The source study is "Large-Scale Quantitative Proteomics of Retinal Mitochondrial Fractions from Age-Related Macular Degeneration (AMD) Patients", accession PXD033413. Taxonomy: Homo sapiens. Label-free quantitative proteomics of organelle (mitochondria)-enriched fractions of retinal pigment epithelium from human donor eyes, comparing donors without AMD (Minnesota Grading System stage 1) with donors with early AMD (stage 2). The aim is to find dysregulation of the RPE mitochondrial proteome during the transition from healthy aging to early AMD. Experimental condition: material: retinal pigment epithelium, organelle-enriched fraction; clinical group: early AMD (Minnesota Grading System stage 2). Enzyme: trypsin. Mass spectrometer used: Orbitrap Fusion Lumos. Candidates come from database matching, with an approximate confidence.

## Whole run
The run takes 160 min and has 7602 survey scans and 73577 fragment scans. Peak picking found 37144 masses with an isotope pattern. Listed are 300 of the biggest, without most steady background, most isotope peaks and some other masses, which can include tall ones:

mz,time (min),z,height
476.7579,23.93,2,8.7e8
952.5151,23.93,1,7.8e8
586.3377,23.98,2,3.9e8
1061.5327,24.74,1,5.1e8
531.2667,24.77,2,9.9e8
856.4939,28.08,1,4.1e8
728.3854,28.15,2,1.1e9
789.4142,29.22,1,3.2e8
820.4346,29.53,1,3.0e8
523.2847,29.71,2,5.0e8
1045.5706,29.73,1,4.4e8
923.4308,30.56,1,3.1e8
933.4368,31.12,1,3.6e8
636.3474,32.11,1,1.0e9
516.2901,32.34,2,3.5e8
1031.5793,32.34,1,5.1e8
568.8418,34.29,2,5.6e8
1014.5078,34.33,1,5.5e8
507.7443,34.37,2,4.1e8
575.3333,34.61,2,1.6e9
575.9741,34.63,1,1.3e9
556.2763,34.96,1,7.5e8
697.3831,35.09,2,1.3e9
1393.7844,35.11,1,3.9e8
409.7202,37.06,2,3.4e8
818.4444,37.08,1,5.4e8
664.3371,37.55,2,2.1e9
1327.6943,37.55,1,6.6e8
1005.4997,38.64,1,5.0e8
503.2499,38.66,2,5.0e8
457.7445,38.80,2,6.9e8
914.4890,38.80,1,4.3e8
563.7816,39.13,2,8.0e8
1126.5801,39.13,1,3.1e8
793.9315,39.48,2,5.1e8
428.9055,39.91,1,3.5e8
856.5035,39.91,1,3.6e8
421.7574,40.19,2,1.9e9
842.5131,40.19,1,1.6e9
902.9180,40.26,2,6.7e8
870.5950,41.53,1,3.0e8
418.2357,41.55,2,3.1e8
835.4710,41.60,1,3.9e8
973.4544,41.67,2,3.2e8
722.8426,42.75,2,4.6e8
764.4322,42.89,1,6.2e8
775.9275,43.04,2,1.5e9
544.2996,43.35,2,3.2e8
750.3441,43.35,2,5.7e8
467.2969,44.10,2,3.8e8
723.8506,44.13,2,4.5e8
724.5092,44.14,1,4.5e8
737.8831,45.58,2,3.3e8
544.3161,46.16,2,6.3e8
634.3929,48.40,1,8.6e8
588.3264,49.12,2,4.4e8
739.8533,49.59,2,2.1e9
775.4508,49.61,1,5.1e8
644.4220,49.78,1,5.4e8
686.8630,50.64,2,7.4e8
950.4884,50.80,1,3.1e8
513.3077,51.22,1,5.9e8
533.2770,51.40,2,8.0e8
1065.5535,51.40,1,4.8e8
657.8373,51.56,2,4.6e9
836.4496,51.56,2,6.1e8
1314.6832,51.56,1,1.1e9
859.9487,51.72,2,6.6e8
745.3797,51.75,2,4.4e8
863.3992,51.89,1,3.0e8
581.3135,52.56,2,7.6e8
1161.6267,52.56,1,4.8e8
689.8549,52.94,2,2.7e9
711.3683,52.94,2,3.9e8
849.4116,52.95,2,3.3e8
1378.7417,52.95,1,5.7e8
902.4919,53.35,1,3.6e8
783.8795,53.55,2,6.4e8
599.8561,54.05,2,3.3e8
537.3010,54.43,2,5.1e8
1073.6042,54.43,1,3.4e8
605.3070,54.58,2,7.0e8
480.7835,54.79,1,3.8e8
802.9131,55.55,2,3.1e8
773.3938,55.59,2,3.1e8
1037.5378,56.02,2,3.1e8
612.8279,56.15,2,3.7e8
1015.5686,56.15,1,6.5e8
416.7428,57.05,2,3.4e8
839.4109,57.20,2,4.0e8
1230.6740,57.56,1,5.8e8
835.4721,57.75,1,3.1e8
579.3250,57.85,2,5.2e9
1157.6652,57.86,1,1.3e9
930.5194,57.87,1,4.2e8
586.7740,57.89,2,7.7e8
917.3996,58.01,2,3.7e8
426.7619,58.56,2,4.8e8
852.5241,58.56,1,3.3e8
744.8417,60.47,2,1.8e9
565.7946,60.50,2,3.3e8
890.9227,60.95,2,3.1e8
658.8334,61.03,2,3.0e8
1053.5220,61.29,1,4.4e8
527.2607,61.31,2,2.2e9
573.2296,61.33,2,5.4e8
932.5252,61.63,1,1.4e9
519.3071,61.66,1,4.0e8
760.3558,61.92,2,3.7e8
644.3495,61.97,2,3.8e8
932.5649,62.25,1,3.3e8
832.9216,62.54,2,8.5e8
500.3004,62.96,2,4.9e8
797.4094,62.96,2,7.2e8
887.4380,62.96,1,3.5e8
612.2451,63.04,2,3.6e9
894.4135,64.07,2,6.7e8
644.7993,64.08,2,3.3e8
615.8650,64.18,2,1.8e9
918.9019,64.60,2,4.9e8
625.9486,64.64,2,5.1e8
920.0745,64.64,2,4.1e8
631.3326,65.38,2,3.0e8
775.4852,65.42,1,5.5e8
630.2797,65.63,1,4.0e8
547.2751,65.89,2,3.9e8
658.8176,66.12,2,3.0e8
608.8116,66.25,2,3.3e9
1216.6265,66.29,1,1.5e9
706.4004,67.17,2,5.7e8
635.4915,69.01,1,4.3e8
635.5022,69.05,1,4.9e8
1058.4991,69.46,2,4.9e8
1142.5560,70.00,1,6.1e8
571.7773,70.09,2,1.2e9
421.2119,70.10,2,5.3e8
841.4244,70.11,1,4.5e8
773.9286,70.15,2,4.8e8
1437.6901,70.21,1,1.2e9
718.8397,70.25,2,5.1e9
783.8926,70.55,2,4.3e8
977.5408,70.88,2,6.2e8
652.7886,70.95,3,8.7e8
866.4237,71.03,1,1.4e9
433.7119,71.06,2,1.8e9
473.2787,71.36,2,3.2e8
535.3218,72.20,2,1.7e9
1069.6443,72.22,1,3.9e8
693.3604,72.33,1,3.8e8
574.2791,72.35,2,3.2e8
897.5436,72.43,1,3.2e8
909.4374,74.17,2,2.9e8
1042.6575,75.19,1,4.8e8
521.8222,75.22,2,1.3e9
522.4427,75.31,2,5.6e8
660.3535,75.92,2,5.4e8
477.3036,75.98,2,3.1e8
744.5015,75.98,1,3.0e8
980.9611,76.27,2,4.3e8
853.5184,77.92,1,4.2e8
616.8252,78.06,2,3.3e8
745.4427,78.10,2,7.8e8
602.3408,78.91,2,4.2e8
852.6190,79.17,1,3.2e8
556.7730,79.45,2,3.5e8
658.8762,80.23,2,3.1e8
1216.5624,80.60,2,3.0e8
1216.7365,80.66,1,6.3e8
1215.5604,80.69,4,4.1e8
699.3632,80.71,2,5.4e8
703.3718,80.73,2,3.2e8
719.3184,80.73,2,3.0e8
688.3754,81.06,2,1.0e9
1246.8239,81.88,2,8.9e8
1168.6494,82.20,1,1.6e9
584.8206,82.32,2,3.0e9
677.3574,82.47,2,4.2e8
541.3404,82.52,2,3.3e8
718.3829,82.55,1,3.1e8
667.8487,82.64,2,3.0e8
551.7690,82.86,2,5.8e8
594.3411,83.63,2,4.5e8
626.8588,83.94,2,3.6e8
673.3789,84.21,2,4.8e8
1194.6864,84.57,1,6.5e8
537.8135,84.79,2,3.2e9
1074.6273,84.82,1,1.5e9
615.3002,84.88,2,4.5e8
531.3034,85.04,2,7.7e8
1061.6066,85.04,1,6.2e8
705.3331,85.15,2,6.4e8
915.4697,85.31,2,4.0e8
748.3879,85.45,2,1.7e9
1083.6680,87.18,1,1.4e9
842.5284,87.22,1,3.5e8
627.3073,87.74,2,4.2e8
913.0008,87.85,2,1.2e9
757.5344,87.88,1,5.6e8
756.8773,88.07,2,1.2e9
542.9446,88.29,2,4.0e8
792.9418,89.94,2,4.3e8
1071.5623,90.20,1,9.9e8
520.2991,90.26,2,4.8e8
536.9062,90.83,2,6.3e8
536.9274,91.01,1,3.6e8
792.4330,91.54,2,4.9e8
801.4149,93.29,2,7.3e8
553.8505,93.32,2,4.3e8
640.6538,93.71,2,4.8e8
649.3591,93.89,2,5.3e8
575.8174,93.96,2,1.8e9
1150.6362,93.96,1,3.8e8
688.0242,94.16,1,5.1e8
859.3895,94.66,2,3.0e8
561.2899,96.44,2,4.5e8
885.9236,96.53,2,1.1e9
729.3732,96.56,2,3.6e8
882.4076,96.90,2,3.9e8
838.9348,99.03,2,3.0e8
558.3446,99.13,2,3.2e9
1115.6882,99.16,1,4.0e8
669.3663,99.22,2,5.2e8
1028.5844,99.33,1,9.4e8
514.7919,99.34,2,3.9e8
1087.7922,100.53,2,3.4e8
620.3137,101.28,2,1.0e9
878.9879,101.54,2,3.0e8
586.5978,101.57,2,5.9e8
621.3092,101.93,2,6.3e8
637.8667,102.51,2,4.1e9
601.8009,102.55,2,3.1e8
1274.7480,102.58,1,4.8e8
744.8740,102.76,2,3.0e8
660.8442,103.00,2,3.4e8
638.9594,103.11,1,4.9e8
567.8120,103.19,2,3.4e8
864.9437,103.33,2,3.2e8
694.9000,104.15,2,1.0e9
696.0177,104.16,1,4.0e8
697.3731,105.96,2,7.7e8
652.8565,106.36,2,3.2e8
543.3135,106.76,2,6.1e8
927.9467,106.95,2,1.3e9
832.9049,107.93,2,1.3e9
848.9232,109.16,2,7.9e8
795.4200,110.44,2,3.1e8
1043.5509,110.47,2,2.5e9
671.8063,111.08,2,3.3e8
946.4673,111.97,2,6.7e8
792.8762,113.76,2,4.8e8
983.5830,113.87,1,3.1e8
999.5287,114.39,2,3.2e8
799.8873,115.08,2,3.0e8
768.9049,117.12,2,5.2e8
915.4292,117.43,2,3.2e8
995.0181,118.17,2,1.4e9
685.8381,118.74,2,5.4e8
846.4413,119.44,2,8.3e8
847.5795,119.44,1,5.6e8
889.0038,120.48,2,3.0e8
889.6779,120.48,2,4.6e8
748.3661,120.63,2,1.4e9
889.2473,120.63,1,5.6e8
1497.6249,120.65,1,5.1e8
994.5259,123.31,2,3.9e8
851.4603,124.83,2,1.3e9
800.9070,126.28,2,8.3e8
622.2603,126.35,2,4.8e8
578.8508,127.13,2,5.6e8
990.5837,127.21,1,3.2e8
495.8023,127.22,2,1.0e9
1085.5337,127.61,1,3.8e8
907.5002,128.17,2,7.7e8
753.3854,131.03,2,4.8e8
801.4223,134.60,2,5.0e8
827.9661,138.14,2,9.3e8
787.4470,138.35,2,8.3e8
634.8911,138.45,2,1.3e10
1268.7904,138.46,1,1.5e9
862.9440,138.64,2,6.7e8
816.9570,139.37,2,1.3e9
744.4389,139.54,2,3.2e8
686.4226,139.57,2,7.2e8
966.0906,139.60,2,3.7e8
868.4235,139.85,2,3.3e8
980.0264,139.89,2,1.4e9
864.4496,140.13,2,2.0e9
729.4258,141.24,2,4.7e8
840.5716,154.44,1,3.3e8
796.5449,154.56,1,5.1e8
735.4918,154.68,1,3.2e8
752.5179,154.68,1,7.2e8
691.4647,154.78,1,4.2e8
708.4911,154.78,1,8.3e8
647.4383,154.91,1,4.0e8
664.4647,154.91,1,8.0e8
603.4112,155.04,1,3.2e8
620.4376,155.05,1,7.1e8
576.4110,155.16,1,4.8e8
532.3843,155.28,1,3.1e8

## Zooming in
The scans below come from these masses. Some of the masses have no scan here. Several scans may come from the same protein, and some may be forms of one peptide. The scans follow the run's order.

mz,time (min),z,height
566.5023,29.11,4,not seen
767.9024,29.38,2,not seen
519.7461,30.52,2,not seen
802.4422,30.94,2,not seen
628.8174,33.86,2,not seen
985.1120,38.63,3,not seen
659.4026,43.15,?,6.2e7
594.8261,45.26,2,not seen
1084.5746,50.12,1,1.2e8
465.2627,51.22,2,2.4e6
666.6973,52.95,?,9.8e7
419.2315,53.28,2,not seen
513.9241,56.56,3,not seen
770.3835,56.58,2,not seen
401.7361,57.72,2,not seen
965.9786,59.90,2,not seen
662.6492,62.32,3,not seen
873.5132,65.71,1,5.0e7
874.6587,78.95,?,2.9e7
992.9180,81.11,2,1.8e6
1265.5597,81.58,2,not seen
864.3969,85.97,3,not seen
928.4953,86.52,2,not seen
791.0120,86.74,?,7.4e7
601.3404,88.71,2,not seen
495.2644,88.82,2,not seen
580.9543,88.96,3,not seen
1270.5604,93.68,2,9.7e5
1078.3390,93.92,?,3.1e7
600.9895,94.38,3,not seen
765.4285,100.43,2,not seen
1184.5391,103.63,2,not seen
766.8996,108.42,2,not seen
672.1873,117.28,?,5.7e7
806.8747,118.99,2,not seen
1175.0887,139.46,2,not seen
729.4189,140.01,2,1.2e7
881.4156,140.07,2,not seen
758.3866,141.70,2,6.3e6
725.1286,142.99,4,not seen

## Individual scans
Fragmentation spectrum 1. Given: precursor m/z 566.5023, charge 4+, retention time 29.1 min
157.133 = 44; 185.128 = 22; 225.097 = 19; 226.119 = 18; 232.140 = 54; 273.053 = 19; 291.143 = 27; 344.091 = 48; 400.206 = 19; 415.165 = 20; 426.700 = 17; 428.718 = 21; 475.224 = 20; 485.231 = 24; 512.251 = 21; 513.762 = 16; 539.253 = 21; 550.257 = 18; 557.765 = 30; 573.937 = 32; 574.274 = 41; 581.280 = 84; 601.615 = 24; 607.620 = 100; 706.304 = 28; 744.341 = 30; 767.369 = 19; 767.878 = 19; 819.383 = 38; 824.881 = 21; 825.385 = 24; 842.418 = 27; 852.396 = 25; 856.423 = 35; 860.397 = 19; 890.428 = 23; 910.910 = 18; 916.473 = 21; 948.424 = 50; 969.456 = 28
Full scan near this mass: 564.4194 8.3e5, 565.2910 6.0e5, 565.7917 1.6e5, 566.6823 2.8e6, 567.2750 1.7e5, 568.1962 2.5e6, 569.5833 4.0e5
Putative peptide: C[Pyro-carbamidomethyl]EAVTADSRPHSPQYPHDGR (moderate)
What each peak is:
y2: 232.14
y5: 581.28
y5++: 291.14
y6: 744.34
y8: 969.46
y8++: 485.23
y13++: 767.37
y14++: 824.88
y14+++: 550.26
y15++: 860.40
y15+++: 573.94
y16+++: 607.62
b2: 273.05
b3: 344.09
internal HS: 225.10
internal PQ: 226.12
y15+++ iso1: 574.27
y14++ iso1: 825.39

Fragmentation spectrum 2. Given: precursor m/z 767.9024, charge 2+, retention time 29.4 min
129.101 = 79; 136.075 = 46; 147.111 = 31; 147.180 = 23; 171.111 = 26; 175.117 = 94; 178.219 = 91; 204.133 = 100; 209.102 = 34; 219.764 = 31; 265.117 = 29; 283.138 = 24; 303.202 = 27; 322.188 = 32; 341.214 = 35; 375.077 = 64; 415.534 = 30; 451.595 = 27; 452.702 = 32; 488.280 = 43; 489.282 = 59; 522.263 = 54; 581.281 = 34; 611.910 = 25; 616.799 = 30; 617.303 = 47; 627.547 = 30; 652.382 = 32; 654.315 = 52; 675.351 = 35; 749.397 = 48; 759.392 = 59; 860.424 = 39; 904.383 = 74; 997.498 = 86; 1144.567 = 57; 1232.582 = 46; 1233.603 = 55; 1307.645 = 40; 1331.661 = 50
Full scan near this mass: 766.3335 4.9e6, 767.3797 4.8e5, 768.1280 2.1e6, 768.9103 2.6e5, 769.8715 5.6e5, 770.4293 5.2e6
Putative peptide: KVYFHTDAAQAVGK (very strong)
What each peak is:
y1: 147.11
y2: 204.13
y3: 303.20
y8: 759.39
y10: 997.50
y11: 1144.57
y12++: 654.32
b5: 675.35
b10++: 581.28
b11: 1232.58
b11++: 616.80
b12: 1331.66
y1-H2O: 129.10
imm Y: 136.08

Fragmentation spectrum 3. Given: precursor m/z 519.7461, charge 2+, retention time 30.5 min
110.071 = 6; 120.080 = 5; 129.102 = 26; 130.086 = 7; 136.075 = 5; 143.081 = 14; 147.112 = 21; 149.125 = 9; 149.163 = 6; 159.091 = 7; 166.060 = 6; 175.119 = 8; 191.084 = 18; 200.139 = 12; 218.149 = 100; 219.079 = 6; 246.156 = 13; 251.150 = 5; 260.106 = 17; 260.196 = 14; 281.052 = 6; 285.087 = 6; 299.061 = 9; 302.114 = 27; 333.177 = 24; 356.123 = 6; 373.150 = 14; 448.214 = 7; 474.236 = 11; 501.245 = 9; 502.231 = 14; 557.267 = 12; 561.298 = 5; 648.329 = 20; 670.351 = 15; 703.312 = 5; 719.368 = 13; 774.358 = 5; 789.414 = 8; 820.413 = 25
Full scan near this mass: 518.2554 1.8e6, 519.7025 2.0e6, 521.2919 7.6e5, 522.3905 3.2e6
Putative peptide: SMTASLSDAR (very strong)
What each peak is:
y1: 175.12
y2: 246.16
y4: 448.21
y5: 561.30
y6: 648.33
y7: 719.37
y8: 820.41
b2: 219.08
b3-H2O: 302.11
b4-H2O: 373.15
a2: 191.08

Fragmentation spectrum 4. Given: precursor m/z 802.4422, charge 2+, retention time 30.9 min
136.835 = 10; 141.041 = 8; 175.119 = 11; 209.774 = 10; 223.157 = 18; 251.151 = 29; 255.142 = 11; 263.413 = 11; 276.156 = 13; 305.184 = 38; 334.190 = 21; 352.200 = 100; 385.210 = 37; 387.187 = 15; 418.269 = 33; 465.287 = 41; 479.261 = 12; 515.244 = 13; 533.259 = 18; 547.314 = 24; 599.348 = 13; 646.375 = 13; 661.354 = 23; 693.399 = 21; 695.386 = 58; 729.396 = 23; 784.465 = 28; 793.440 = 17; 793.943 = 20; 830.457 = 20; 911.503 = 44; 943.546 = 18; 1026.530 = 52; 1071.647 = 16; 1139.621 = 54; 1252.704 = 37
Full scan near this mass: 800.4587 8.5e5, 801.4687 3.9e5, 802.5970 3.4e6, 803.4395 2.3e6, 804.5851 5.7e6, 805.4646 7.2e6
Putative peptide: LTHLIDHLKEQEK (very strong)
What each peak is:
y2: 276.16
y4: 533.26
y5: 661.35
y7: 911.50
y8: 1026.53
y9: 1139.62
y10: 1252.70
y11++: 695.39
b3: 352.20
b4: 465.29
b6: 693.40
b7: 830.46
b8: 943.55
b9: 1071.65
b12++: 729.40
y3-NH3: 387.19
y4-H2O: 515.24
b3-H2O: 334.19
precursor-H2O++: 793.44
precursor-NH3++: 793.94
internal HL-CO: 223.16
internal HL: 251.15

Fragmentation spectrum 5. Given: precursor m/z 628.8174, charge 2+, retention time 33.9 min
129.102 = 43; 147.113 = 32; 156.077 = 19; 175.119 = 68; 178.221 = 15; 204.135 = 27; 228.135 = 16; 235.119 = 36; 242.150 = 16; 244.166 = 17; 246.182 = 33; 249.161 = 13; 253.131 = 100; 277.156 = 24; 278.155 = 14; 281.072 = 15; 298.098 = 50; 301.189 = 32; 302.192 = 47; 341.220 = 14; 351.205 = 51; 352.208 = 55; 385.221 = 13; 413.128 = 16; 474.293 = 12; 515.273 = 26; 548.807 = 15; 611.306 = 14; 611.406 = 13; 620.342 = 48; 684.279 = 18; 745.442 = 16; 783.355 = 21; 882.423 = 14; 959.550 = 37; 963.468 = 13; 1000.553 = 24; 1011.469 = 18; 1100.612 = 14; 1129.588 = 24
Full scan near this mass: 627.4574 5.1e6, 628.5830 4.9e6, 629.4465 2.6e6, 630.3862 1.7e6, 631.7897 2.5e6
Putative peptide: C[Carbamidomethyl]HDVTAVVEVK (very strong)
What each peak is:
y1: 147.11
y2: 246.18
y4: 474.29
y7: 745.44
y9: 959.55
y10++: 548.81
b2: 298.10
b3: 413.13
b6: 684.28
b7: 783.36
b8: 882.42
b9: 1011.47
y1-H2O: 129.10

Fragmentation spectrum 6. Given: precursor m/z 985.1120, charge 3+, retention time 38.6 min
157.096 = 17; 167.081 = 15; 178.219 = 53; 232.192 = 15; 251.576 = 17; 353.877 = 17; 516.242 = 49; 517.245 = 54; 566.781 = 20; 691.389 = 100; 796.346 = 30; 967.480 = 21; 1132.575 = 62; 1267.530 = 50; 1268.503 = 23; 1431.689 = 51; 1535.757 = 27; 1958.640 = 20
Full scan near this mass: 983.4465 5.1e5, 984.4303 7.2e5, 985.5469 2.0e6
Putative peptide: no reliable match

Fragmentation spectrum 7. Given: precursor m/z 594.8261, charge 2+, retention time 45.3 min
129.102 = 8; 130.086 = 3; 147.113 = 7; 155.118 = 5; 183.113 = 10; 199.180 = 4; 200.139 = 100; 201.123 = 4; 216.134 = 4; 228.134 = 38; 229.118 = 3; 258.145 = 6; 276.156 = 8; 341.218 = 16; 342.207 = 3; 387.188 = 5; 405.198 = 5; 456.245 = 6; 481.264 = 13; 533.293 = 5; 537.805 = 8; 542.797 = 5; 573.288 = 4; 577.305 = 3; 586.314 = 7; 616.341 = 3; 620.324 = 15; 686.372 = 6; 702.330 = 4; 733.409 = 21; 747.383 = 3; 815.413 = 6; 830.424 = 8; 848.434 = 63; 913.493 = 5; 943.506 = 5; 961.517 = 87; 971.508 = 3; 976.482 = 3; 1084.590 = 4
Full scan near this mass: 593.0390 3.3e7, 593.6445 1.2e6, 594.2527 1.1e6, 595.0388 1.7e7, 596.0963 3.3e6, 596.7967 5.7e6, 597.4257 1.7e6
Putative peptide: NLLDLSKEEK (very strong)
What each peak is:
y1: 147.11
y2: 276.16
y3: 405.20
y4: 533.29
y5: 620.32
y6: 733.41
y7: 848.43
y8: 961.52
y8++: 481.26
y9++: 537.81
b2: 228.13
b3: 341.22
b4: 456.25
b8: 913.49
y1-H2O: 129.10
y1-NH3: 130.09
y2-H2O: 258.15
y3-H2O: 387.19
y7-H2O: 830.42
y8-H2O: 943.51
a2: 200.14
precursor-NH3++: 586.31
internal LS-H2O: 183.11
internal LS: 201.12
internal SK: 216.13
internal LD: 229.12

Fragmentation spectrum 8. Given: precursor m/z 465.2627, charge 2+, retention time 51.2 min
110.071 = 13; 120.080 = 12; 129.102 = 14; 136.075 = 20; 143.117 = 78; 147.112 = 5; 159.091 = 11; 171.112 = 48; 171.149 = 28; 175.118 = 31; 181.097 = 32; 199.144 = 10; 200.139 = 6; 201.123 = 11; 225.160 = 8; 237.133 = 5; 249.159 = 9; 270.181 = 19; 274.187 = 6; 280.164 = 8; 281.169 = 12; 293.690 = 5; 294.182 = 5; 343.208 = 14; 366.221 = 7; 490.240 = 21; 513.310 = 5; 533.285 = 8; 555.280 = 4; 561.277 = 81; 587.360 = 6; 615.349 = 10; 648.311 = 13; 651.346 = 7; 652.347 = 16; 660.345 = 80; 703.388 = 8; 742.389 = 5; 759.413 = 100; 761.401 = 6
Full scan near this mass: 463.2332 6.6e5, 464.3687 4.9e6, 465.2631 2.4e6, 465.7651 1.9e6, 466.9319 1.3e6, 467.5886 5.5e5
Putative peptide: AVVVAWER (very strong)
What each peak is:
y1: 175.12
y3: 490.24
y4: 561.28
y5: 660.35
y6: 759.41
b2: 171.11
b3: 270.18
y6-NH3: 742.39
a2: 143.12
internal VV-CO: 171.15
internal VV: 199.14
imm W: 159.09

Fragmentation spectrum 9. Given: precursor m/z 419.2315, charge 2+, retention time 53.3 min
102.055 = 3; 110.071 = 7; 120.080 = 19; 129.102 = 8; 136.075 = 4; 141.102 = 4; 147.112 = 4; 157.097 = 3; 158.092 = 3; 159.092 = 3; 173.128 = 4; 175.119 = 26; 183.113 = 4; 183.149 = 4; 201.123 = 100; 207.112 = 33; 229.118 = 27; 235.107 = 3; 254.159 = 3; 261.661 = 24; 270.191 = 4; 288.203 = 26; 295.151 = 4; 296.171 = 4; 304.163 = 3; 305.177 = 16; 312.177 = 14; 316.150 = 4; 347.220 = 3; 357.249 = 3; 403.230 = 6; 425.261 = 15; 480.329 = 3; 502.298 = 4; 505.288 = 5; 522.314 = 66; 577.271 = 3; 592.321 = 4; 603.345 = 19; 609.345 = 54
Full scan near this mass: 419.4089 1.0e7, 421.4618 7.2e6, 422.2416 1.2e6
Putative peptide: DLSPLHR (very strong)
What each peak is:
y1: 175.12
y2: 312.18
y3: 425.26
y4: 522.31
y4++: 261.66
y5: 609.35
y5++: 305.18
b2: 229.12
b3: 316.15
y1-NH3: 158.09
y2-NH3: 295.15
y4-NH3: 505.29
y5-NH3: 592.32
y5-H2O++: 296.17
a2: 201.12
imm H: 110.07

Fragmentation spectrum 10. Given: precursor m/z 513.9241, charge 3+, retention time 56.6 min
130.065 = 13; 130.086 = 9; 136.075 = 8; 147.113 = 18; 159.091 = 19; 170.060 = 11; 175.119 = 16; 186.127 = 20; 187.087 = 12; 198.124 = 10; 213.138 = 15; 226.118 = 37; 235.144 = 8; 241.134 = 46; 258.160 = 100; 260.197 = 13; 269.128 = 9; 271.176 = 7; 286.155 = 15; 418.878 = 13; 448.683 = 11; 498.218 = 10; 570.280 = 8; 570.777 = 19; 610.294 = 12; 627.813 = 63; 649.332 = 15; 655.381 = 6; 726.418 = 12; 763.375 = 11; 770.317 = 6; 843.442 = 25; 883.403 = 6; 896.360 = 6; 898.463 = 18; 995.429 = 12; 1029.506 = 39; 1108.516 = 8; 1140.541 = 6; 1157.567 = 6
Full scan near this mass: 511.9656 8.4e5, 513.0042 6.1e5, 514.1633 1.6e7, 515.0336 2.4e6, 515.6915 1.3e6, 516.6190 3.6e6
Putative peptide: WVPQMGDHTEVLK (very strong)
What each peak is:
y1: 147.11
y2: 260.20
y6: 726.42
y8: 898.46
y9: 1029.51
y10: 1157.57
y11++: 627.81
y11+++: 418.88
b2: 286.16
y1-NH3: 130.09
y10-NH3: 1140.54
y10-H2O++: 570.28
y10-NH3++: 570.78
a2: 258.16
internal PQ-CO: 198.12
internal PQ: 226.12
imm W: 159.09

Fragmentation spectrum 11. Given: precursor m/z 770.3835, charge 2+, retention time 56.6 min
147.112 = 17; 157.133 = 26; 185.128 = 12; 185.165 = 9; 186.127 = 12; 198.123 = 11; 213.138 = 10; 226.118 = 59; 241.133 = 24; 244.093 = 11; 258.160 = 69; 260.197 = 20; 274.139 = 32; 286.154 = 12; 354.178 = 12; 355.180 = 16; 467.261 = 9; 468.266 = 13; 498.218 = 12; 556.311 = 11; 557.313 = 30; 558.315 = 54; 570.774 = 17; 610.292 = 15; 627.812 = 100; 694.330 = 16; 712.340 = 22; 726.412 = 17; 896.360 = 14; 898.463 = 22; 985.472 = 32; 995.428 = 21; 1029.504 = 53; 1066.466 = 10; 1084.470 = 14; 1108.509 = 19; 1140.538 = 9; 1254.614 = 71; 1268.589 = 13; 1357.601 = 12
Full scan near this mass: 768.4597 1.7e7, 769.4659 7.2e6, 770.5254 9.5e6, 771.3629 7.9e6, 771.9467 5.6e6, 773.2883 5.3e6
The same neutral mass as scan 10, at another charge and at about the same time. Shared peaks include that scan's b2, y1, y2, y6, y8, y9 and y11++.
Putative peptide: WVPQMGDHTEVLK (very strong)
What each peak is:
y1: 147.11
y2: 260.20
y6: 726.41
y8: 898.46
y9: 1029.50
y11: 1254.61
y11++: 627.81
b2: 286.15
y10-NH3: 1140.54
y10-NH3++: 570.77
a2: 258.16
internal PQ-CO: 198.12
internal PQ: 226.12

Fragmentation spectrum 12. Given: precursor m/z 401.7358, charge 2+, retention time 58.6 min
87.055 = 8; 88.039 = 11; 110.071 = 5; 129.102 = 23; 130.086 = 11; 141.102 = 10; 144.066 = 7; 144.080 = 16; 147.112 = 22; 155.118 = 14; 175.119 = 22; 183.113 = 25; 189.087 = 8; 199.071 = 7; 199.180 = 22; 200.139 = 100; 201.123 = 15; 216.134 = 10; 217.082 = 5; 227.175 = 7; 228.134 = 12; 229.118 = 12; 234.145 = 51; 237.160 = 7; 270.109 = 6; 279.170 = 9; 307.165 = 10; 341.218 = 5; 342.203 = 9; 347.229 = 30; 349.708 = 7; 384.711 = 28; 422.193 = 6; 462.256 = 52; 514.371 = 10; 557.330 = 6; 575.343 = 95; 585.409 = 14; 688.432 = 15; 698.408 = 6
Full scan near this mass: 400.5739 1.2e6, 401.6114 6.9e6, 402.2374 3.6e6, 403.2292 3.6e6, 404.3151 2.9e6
Relative to scan 7, this peptide measures about 386.18 Da lighter. Shared peaks include that scan's b2, b3 and y1. Moved by the same mass: that scan's y5 to 234.15 (y2 here), y6 to 347.23 (y3 here), y7 to 462.26 (y4 here), y8 to 575.34 (y5 here).
Putative peptide: NLLDLSK (very strong)
What each peak is:
y1: 147.11
y2: 234.15
y3: 347.23
y4: 462.26
y5: 575.34
b2: 228.13
b3: 341.22
y1-H2O: 129.10
y1-NH3: 130.09
y2-H2O: 216.13
y5-H2O: 557.33
y5-H2O++: 279.17
a1: 87.06
a2: 200.14
internal LS-H2O: 183.11
internal LL-CO: 199.18
internal LS: 201.12
internal LL: 227.18
internal LD: 229.12
internal LLD: 342.20
imm D: 88.04

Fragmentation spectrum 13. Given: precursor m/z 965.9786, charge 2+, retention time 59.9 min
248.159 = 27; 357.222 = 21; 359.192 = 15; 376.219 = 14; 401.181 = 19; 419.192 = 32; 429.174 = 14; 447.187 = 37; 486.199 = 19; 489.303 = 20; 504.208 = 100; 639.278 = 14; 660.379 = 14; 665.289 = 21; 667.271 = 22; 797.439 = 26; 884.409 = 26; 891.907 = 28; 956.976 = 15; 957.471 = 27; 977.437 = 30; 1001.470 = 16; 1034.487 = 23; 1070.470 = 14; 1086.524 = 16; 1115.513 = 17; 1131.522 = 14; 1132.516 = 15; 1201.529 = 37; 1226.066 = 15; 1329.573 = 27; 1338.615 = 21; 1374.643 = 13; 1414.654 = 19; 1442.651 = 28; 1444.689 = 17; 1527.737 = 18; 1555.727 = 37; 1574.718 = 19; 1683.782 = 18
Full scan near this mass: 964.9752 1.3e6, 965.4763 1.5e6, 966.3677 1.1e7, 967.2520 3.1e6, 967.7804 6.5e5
Putative peptide: SLRPGEEDEGMQLLQTK (very strong)
What each peak is:
y2: 248.16
y3: 376.22
y4: 489.30
y14: 1574.72
b3: 357.22
b8: 884.41
b10: 1070.47
b11: 1201.53
b12: 1329.57
b12++: 665.29
b13: 1442.65
b14: 1555.73
b15: 1683.78
y3-NH3: 359.19
a13: 1414.65
a14: 1527.74
precursor-H2O++: 956.98
precursor-NH3++: 957.47

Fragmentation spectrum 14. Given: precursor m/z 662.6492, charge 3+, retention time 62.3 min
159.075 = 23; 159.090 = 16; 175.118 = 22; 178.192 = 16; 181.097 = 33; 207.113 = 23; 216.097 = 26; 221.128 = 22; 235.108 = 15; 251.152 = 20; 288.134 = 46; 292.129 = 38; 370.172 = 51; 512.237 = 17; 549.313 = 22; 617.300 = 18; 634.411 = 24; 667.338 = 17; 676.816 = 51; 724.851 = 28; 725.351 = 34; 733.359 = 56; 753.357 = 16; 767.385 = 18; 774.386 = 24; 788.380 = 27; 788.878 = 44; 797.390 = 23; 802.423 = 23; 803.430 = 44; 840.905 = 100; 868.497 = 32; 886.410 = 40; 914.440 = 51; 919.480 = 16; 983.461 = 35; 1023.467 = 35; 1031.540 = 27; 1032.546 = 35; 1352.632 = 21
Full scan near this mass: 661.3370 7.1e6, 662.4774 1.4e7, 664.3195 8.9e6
Putative peptide: GTFSQLSELHC[Carbamidomethyl]DKLHVD (very strong)
What each peak is:
y3: 370.17
y7: 886.41
y8: 1023.47
y8++: 512.24
y11: 1352.63
y11++: 676.82
y12++: 733.36
y13++: 797.39
y14++: 840.91
y15++: 914.44
b2: 159.08
y12-NH3++: 724.85
y13-H2O++: 788.38
y13-NH3++: 788.88
b3-H2O: 288.13
b6-NH3: 617.30
internal FS-CO: 207.11
internal SQ: 216.10
internal FS: 235.11
internal LH: 251.15
y12-NH3++ iso1: 725.35

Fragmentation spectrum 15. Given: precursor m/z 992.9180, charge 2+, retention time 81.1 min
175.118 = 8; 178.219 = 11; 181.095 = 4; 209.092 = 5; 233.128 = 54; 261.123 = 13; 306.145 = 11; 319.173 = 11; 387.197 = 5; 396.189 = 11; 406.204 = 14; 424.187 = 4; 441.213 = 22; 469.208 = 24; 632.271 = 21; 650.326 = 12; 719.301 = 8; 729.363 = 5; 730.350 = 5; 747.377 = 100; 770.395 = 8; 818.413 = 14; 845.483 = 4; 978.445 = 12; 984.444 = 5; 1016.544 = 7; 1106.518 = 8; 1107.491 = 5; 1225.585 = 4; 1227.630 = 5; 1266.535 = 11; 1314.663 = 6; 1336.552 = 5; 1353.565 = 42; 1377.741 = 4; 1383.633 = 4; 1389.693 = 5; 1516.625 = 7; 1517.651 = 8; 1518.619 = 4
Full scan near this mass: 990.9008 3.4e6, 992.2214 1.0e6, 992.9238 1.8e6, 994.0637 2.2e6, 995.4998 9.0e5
Putative peptide: [Gln->pyro-Glu]-QPPYYSC[Carbamidomethyl]QC[Carbamidomethyl]APPFSGSR (very strong)
What each peak is:
y1: 175.12
y3: 319.17
y4: 406.20
y6: 650.33
y7: 747.38
y8: 818.41
y9: 978.45
y11: 1266.54
y12: 1353.57
y13: 1516.63
b2: 209.09
b3: 306.15
b4: 469.21
b5: 632.27
b6: 719.30
y7-H2O: 729.36
y7-NH3: 730.35
a2: 181.10
a4: 441.21
internal PY-CO: 233.13
internal PY: 261.12
internal PYY: 424.19

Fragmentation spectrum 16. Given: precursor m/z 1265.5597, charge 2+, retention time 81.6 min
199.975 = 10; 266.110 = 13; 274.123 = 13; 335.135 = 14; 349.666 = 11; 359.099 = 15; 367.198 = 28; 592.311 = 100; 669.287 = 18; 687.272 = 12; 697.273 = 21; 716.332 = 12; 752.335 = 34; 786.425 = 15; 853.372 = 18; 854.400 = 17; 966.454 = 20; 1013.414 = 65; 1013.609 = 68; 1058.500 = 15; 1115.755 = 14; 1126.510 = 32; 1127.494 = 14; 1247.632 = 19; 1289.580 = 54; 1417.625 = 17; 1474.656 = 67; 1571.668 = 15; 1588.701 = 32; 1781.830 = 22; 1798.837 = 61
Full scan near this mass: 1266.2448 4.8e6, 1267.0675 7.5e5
Putative peptide: GALC[Carbamidomethyl]DTNPLNGQYIC[Carbamidomethyl]TC[Carbamidomethyl]PQGYK (very strong)
What each peak is:
y3: 367.20
y5: 592.31
y6: 752.34
y7: 853.37
y8: 1013.41
y9: 1126.51
y10: 1289.58
y11: 1417.63
y12: 1474.66
y13: 1588.70
y15: 1798.84
y13-NH3: 1571.67
y15-NH3: 1781.83
internal LC[Carbamidomethyl]: 274.12

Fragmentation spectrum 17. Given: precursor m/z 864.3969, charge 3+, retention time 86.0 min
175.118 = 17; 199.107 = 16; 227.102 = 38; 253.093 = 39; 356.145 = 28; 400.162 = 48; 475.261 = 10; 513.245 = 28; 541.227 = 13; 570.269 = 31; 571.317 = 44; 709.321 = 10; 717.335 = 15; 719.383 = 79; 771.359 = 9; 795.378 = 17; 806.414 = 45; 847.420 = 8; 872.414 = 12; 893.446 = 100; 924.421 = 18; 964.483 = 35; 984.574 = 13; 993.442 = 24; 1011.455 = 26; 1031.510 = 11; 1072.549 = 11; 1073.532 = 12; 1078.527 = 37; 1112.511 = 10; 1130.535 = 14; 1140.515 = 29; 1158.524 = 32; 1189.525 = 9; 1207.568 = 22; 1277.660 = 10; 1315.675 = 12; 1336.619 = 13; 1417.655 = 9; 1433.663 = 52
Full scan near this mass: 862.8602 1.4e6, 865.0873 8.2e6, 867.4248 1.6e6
Putative peptide: DHFLGPQESFPEENASSPFTQAR (very strong)
What each peak is:
y1: 175.12
y4: 475.26
y6: 719.38
y7: 806.41
y8: 893.45
y9: 964.48
y10: 1078.53
y11: 1207.57
y12: 1336.62
y13: 1433.66
y13++: 717.34
b2: 253.09
b3: 400.16
b4: 513.25
b5: 570.27
b7: 795.38
b8: 924.42
b9: 1011.46
b10: 1158.52
b9-H2O: 993.44
b10-H2O: 1140.52
internal PE-CO: 199.11
internal PE: 227.10
internal PEE: 356.15
internal PEENA: 541.23

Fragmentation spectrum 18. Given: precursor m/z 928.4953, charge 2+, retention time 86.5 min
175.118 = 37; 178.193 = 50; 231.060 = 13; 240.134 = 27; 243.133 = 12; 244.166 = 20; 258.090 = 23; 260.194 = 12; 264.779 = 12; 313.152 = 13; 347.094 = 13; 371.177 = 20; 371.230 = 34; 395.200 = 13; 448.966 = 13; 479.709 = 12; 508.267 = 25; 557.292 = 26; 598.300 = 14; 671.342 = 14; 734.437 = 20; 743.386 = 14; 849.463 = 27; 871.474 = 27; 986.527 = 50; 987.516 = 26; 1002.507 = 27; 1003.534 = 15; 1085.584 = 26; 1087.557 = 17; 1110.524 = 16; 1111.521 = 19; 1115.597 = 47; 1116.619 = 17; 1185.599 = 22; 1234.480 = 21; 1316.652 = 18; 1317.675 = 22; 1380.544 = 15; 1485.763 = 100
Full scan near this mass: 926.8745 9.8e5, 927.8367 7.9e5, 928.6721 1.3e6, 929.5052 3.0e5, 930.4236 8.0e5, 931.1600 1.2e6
Putative peptide: EKLPC[Carbamidomethyl]ILMNNVQQLR (strong)
What each peak is:
y1: 175.12
y7: 871.47
y8: 1002.51
y9: 1115.60
y12: 1485.76
y12++: 743.39
b3: 371.23
b2-H2O: 240.13
b10-H2O++: 598.30
internal LPC[Carbamidomethyl]: 371.18

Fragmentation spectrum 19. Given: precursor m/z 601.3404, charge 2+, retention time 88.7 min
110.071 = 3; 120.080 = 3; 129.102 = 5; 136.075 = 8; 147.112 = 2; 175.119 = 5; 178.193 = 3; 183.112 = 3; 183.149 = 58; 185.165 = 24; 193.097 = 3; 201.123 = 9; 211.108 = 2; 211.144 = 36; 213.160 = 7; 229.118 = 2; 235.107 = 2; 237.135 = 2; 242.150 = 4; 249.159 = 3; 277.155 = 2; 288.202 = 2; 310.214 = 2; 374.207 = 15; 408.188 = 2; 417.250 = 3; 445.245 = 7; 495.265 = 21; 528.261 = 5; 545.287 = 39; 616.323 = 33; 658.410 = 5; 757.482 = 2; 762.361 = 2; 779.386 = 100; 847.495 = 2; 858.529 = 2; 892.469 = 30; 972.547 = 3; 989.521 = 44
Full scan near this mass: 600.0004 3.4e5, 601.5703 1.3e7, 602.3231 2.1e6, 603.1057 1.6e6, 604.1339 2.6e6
Putative peptide: VIPLYAPLC[Carbamidomethyl]R (very strong)
What each peak is:
y1: 175.12
y4: 545.29
y5: 616.32
y6: 779.39
y7: 892.47
y8: 989.52
y8++: 495.27
b2: 213.16
b3: 310.21
y4-NH3: 528.26
y6-NH3: 762.36
a2: 185.17
internal IP-CO: 183.15
internal IP: 211.14
internal YA: 235.11
internal LY-CO: 249.16
internal LY: 277.16
internal PLY: 374.21
internal PLYA: 445.25
imm Y: 136.08

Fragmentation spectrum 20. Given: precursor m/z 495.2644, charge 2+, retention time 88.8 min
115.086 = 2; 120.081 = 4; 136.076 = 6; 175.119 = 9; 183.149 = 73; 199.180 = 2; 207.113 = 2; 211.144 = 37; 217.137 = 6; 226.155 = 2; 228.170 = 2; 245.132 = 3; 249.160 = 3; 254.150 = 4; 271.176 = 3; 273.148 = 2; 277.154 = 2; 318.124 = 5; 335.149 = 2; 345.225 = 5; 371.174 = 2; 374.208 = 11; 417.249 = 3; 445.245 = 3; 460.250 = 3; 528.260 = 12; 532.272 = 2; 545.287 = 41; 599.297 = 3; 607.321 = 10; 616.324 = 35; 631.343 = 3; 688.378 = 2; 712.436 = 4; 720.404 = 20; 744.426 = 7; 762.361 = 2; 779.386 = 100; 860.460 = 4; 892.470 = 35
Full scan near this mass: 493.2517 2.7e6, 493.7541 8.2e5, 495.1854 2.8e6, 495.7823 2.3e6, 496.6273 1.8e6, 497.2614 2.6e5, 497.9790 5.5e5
Compared with scan 19, this peptide measures about 212.15 Da lighter. Recurring here: that scan's y1, y4, y5, y6 and y7.
Putative peptide: PLYAPLC[Carbamidomethyl]R (very strong)
What each peak is:
y1: 175.12
y2: 335.15
y4: 545.29
y4++: 273.15
y5: 616.32
y6: 779.39
y7: 892.47
b2: 211.14
b3: 374.21
b4: 445.25
y2-NH3: 318.12
y4-NH3: 528.26
y5-NH3: 599.30
y6-NH3: 762.36
a2: 183.15
a4: 417.25
internal LY-CO: 249.16
internal LY: 277.15
internal PLC[Carbamidomethyl]: 371.17
imm Y: 136.08

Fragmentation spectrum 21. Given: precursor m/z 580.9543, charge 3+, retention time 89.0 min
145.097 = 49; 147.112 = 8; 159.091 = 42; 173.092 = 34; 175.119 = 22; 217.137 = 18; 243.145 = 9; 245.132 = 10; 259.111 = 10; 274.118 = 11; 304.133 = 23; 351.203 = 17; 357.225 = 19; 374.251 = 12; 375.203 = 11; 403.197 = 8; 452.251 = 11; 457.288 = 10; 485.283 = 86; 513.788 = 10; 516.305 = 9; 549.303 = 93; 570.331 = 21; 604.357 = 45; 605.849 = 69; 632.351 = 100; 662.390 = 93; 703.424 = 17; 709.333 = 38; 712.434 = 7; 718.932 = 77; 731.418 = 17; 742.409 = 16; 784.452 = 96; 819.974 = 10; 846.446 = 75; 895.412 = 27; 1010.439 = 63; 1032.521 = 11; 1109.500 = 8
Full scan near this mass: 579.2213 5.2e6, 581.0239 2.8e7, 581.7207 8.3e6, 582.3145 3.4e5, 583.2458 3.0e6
Putative peptide: RSIQFVDWC[Carbamidomethyl]PTGFK (very strong)
What each peak is:
y1: 147.11
y3: 351.20
y4: 452.25
y5: 549.30
y6: 709.33
y7: 895.41
y8: 1010.44
y9: 1109.50
b3: 357.23
b4: 485.28
b4++: 243.15
b5: 632.35
b6: 731.42
b7: 846.45
b8: 1032.52
a4: 457.29
a5: 604.36
a6: 703.42
internal QFV: 375.20
internal PTGF: 403.20
imm W: 159.09

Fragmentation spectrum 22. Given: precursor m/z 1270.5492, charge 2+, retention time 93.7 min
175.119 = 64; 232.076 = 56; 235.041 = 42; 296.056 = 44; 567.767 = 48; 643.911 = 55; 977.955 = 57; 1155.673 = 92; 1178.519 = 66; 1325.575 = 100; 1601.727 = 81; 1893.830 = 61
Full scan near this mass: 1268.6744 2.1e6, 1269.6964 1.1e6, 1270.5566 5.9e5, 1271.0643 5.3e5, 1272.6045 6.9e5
Putative peptide: AC[Carbamidomethyl]LNSTYEYIFNNC[Carbamidomethyl]HDLYSR (strong)
What each peak is:
y1: 175.12
y9: 1178.52
y10: 1325.58
y12: 1601.73
y14: 1893.83
b2: 232.08

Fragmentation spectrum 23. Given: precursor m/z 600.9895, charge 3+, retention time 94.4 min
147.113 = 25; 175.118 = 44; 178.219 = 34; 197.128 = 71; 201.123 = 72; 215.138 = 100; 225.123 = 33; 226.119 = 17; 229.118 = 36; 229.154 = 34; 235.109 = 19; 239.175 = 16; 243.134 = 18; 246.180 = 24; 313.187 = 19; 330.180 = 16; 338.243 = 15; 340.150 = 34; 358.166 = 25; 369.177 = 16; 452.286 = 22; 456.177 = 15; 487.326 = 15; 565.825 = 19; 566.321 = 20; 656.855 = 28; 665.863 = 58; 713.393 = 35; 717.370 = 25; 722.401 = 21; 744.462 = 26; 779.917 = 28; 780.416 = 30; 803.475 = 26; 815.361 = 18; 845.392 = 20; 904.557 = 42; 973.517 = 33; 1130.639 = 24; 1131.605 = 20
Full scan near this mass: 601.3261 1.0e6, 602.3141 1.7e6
Putative peptide: ELDLEAADSLKELQVK (very strong)
What each peak is:
y1: 147.11
y2: 246.18
y4: 487.33
y6: 744.46
y10: 1130.64
y10++: 565.83
y12++: 665.86
y13++: 722.40
y14++: 779.92
b2: 243.13
b3: 358.17
y2-NH3: 229.15
y12-H2O++: 656.86
y13-H2O++: 713.39
b2-H2O: 225.12
b3-H2O: 340.15
a2: 215.14
internal SL: 201.12
internal LD: 229.12
y14++ iso1: 780.42

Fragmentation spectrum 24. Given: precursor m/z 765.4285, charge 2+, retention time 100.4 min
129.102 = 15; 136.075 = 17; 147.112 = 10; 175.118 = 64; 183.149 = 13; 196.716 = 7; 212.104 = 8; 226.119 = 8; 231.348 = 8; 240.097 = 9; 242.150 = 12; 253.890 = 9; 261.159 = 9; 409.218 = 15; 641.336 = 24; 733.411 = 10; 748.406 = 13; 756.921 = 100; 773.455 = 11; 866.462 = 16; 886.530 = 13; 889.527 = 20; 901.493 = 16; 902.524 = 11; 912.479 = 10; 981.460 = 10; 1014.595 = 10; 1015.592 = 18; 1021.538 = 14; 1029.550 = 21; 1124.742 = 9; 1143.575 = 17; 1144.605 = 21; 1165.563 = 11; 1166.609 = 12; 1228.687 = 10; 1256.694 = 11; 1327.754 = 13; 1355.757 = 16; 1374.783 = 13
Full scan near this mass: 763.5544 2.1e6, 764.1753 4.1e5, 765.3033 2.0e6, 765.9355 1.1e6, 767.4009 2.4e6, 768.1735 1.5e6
Putative peptide: RAGLNEFIQNLVR (very strong)
What each peak is:
y1: 175.12
y7: 889.53
b6: 641.34
b8: 901.49
b9: 1029.55
b10: 1143.58
b11: 1256.69
b12: 1355.76
y10-NH3: 1228.69
a12: 1327.75
precursor-NH3++: 756.92
internal IQ: 242.15
internal FI: 261.16

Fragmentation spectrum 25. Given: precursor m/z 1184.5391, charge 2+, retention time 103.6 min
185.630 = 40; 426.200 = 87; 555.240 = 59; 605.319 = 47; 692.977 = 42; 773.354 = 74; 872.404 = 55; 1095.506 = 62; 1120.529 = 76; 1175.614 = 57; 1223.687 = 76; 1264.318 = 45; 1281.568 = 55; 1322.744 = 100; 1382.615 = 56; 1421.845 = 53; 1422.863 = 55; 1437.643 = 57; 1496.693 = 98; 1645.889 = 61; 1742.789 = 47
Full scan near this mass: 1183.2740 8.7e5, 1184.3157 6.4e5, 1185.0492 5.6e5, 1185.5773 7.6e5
Putative peptide: [Gln->pyro-Glu]-QDKAEAFVNTWSSMGQETVEK (strong)
What each peak is:
y5: 605.32
y10: 1095.51
y11: 1281.57
y12: 1382.62
y13: 1496.69
y15: 1742.79
b4: 426.20
b5: 555.24
b7: 773.35
b8: 872.40
y20-NH3++: 1120.53

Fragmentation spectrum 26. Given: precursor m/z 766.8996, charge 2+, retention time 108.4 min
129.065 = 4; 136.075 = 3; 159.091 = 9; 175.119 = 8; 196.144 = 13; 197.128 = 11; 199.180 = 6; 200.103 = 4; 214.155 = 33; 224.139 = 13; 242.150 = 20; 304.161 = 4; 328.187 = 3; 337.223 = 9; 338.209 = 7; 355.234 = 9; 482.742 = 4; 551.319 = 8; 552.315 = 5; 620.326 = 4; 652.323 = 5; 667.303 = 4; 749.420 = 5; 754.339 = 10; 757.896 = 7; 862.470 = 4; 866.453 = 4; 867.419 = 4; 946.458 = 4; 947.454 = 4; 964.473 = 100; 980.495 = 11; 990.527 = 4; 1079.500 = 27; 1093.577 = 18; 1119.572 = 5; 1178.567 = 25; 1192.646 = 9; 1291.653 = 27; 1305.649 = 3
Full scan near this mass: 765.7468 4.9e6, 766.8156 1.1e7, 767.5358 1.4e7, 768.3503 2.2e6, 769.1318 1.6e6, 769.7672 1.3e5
Putative peptide: QIIVDPLSFSEER (very strong)
What each peak is:
y1: 175.12
y2: 304.16
y5: 667.30
y6: 754.34
y7: 867.42
y8: 964.47
y8++: 482.74
y9: 1079.50
y10: 1178.57
y11: 1291.65
b2: 242.15
b3: 355.23
y8-H2O: 946.46
y8-NH3: 947.45
b2-H2O: 224.14
b3-H2O: 337.22
b3-NH3: 338.21
b5-H2O: 551.32
a2: 214.16
precursor-H2O++: 757.90
internal IVD: 328.19
Further peaks fit a co-eluting peptide: AAAQVLNTLWQYR, 2+, precursor 767.41. Ions: y4 652.32, y6 866.45, y7 980.50, y8 1093.58, y9 1192.65

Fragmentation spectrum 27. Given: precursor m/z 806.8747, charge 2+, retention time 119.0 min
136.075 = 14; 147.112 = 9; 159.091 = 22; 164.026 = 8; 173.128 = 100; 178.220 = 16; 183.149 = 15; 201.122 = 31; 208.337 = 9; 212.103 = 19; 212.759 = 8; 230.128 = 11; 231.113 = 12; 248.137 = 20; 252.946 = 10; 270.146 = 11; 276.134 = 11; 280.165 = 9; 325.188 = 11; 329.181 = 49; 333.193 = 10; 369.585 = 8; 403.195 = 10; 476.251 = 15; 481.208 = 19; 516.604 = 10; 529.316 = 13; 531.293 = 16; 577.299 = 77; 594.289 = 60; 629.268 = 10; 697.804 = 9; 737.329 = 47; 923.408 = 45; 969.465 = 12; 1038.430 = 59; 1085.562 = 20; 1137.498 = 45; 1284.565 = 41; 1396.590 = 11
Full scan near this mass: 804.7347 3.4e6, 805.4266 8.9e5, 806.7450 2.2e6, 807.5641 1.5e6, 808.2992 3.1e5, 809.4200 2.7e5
Putative peptide: SIQFVDWC[Carbamidomethyl]PT[Formyl]GFK (strong)
What each peak is:
y1: 147.11
y5: 577.30
y6: 737.33
y7: 923.41
y8: 1038.43
y9: 1137.50
y10: 1284.57
b2: 201.12
b3: 329.18
b4: 476.25
y3-H2O: 333.19
y11-H2O++: 697.80
a2: 173.13
internal QF-CO: 248.14
internal QF: 276.13
imm W: 159.09

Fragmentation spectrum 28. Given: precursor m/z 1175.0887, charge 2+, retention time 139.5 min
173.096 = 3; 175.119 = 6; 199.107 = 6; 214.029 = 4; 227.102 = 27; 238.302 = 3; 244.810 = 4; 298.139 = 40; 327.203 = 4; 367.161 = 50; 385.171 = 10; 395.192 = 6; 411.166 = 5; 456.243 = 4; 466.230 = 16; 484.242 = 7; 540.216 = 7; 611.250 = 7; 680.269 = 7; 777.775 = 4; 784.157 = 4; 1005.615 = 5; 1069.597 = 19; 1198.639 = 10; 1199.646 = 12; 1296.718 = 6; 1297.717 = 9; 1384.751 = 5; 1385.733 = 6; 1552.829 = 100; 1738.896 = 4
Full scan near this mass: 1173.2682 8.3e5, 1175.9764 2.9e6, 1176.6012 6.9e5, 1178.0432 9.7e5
Putative peptide: C[Pyro-carbamidomethyl]AVPEASVPASVEPVEQLGSALR (very weak)
What each peak is:
y1: 175.12
y10: 1069.60
y11: 1198.64
y12: 1297.72
y13: 1384.75
y15: 1552.83
b4: 411.17
b5: 540.22
b6: 611.25
b7-H2O: 680.27
internal PE-CO: 199.11
internal PE: 227.10
internal PEA: 298.14
internal PEAS: 385.17
internal PEASV: 484.24
y11 iso1: 1199.65

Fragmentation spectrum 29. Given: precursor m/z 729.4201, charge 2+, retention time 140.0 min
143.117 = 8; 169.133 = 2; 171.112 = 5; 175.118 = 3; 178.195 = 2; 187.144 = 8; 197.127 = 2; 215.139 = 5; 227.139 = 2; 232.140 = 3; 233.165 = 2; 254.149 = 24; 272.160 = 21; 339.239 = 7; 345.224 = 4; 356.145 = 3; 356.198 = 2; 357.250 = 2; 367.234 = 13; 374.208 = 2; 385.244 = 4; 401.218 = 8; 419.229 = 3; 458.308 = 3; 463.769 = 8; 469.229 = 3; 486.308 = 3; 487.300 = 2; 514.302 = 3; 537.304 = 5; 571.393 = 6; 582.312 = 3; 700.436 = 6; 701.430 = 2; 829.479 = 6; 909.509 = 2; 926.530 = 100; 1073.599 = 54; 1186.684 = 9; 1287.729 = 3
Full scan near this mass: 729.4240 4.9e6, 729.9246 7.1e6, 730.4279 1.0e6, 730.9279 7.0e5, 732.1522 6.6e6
Putative peptide: GLTIFPEELIIGR (very strong)
What each peak is:
y1: 175.12
y2: 232.14
y3: 345.22
y4: 458.31
y5: 571.39
y6: 700.44
y7: 829.48
y8: 926.53
y8++: 463.77
y9: 1073.60
y9++: 537.30
y10: 1186.68
y11: 1287.73
b2: 171.11
b3: 272.16
b4: 385.24
y8-NH3: 909.51
b3-H2O: 254.15
b4-H2O: 367.23
b5-H2O: 514.30
a2: 143.12
a4: 357.25
internal LT-CO: 187.14
internal LT-H2O: 197.13
internal LT: 215.14
internal PEE: 356.15
internal PEEL: 469.23
internal PEELI: 582.31

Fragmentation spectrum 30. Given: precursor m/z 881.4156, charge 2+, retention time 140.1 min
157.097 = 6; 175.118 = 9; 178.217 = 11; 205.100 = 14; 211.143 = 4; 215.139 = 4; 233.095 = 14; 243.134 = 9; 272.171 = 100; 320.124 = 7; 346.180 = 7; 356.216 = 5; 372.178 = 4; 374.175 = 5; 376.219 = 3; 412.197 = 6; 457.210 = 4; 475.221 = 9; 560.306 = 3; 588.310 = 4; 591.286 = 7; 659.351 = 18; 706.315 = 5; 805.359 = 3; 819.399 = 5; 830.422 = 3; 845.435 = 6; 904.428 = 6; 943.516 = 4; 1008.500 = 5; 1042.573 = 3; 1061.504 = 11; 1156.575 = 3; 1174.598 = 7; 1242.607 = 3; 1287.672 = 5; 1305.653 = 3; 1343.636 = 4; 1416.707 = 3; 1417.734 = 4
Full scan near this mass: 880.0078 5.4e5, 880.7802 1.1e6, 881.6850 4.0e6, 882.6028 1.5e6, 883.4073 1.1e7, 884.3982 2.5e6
Putative peptide: GDFVTSFYWPWQTK (strong)
What each peak is:
y3: 376.22
y5: 659.35
y6: 845.44
y7: 1008.50
y9: 1242.61
y10: 1343.64
b3: 320.12

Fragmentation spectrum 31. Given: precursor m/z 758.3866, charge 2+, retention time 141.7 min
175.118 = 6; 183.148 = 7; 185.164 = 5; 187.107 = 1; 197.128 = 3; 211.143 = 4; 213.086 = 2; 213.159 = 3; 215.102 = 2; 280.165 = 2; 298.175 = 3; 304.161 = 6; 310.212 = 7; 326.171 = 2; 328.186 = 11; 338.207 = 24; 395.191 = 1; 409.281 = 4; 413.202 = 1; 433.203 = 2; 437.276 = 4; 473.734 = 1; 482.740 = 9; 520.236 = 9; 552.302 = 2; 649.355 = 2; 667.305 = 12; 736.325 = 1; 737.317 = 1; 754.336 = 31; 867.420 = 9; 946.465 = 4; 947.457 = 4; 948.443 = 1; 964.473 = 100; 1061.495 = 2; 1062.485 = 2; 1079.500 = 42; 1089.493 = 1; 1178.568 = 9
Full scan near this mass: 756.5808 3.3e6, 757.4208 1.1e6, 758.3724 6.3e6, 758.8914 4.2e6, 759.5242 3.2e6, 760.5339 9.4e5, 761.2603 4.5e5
Relative to scan 26, the neutral mass is about 17.03 Da lighter. Shared peaks include that scan's y2, y5, y6, y7, y8, y8++, y9 and y10. Shifted by that mass: that scan's b3 to 338.21.
Putative peptide: [Gln->pyro-Glu]-QIIVDPLSFSEER (very strong)
What each peak is:
y1: 175.12
y2: 304.16
y3: 433.20
y4: 520.24
y5: 667.31
y6: 754.34
y7: 867.42
y8: 964.47
y8++: 482.74
y9: 1079.50
y10: 1178.57
b3: 338.21
b4: 437.28
b5: 552.30
b6: 649.36
y6-H2O: 736.33
y6-NH3: 737.32
y8-H2O: 946.47
y8-H2O++: 473.73
y9-H2O: 1061.50
a2: 197.13
a3: 310.21
a4: 409.28
internal PL-CO: 183.15
internal IV-CO: 185.16
internal VD-CO: 187.11
internal PL: 211.14
internal DP: 213.09
internal IV: 213.16
internal VD: 215.10
internal PLS-H2O: 280.17
internal PLS: 298.18
internal DPL: 326.17
internal IVD: 328.19
internal DPLS: 413.20

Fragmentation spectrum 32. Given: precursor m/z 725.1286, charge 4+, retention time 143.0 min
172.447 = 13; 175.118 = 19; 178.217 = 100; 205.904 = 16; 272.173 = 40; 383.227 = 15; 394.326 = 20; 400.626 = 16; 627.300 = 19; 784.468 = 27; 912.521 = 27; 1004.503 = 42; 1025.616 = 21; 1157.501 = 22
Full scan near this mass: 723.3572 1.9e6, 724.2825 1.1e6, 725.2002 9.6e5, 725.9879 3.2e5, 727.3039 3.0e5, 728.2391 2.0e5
Putative peptide: IEVSQSHPAMTAFC[Carbamidomethyl]SLLLQAQSLLPR (weak)
What each peak is:
y1: 175.12
y2: 272.17
y7: 784.47
y8: 912.52
y9: 1025.62
b6-NH3: 627.30

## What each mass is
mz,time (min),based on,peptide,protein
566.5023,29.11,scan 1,C[Pyro-carbamidomethyl]EAVTADSRPHSPQYPHDGR (uncertain),"TYRP1, if the peptide is right"
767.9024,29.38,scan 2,KVYFHTDAAQAVGK,NFS1
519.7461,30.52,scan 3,SMTASLSDAR,SEC24A
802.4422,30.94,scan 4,LTHLIDHLKEQEK,PCM1
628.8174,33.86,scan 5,C[Carbamidomethyl]HDVTAVVEVK,FRZB
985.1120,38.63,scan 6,unknown,-
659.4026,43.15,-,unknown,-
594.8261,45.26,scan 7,NLLDLSKEEK,TYRP1
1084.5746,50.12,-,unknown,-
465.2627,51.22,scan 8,AVVVAWER,VPS16
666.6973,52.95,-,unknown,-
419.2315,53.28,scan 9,DLSPLHR,STRA6
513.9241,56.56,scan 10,WVPQMGDHTEVLK,HMGCL
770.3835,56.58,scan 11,WVPQMGDHTEVLK,HMGCL
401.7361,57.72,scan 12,NLLDLSK,TYRP1
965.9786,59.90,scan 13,SLRPGEEDEGMQLLQTK,STRA6
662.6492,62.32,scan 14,GTFSQLSELHC[Carbamidomethyl]DKLHVD,HBD (or a close relative)
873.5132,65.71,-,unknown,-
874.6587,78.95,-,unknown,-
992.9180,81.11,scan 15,[Gln->pyro-Glu]-QPPYYSC[Carbamidomethyl]QC[Carbamidomethyl]APPFSGSR,NOTCH2
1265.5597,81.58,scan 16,GALC[Carbamidomethyl]DTNPLNGQYIC[Carbamidomethyl]TC[Carbamidomethyl]PQGYK,NOTCH2
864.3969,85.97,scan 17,DHFLGPQESFPEENASSPFTQAR,UNC13B
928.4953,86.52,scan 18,EKLPC[Carbamidomethyl]ILMNNVQQLR,UNC13B
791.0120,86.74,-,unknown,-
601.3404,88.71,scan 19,VIPLYAPLC[Carbamidomethyl]R,ADH4
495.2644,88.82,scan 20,PLYAPLC[Carbamidomethyl]R,ADH4
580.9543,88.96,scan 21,RSIQFVDWC[Carbamidomethyl]PTGFK,TUBA1B (or a close relative)
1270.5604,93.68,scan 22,AC[Carbamidomethyl]LNSTYEYIFNNC[Carbamidomethyl]HDLYSR,UNC13B
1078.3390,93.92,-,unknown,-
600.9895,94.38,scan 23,ELDLEAADSLKELQVK,UNC13B
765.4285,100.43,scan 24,RAGLNEFIQNLVR,SGK3
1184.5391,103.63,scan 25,[Gln->pyro-Glu]-QDKAEAFVNTWSSMGQETVEK,COMMD10
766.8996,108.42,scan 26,QIIVDPLSFSEER,CTNNA1
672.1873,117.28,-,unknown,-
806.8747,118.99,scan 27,SIQFVDWC[Carbamidomethyl]PT[Formyl]GFK,TUBA1B (or a close relative)
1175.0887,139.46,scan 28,C[Pyro-carbamidomethyl]AVPEASVPASVEPVEQLGSALR (only a guess),"SHISA5, if the peptide is right"
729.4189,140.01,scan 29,GLTIFPEELIIGR,ADH4
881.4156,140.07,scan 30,GDFVTSFYWPWQTK,PTGR2
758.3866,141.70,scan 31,[Gln->pyro-Glu]-QIIVDPLSFSEER,CTNNA1
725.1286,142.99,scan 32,IEVSQSHPAMTAFC[Carbamidomethyl]SLLLQAQSLLPR (uncertain),"STRA6, if the peptide is right"

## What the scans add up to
- Scans 7 and 12: 2 peptides of 5,6-dihydroxyindole-2-carboxylic acid oxidase (TYRP1, P17643). These scans cover residues 132-141 of its 537 residues. Scan 1 may belong here too.
- Scans 9 and 13: 2 peptides of Receptor for retinol uptake STRA6 (STRA6, Q9BX79). These scans cover residues 402-408 and 605-621 of its 667 residues. Scan 32 may belong here too.
- Scans 15 and 16: 2 peptides of Neurogenic locus notch homolog protein 2 (NOTCH2, Q04721). These scans cover residues 387-408 and 1394-1410 of its 2471 residues.
- Scans 17, 18, 22 and 23: 4 peptides of Protein unc-13 homolog B (UNC13B, O14795). These scans cover residues 351-373, 926-945, 1167-1181 and 1195-1210 of its 1591 residues.
- Scans 19, 20 and 29: 3 peptides of All-trans-retinol dehydrogenase [NAD(+)] ADH4 (ADH4, P08319). These scans cover residues 91-100 and 306-318 of its 380 residues.
- Scans 21 and 27: 2 peptides of Tubulin alpha-1B chain (TUBA1B, P68363). These scans cover residues 339-352 of its 451 residues. Each could also come from a close relative.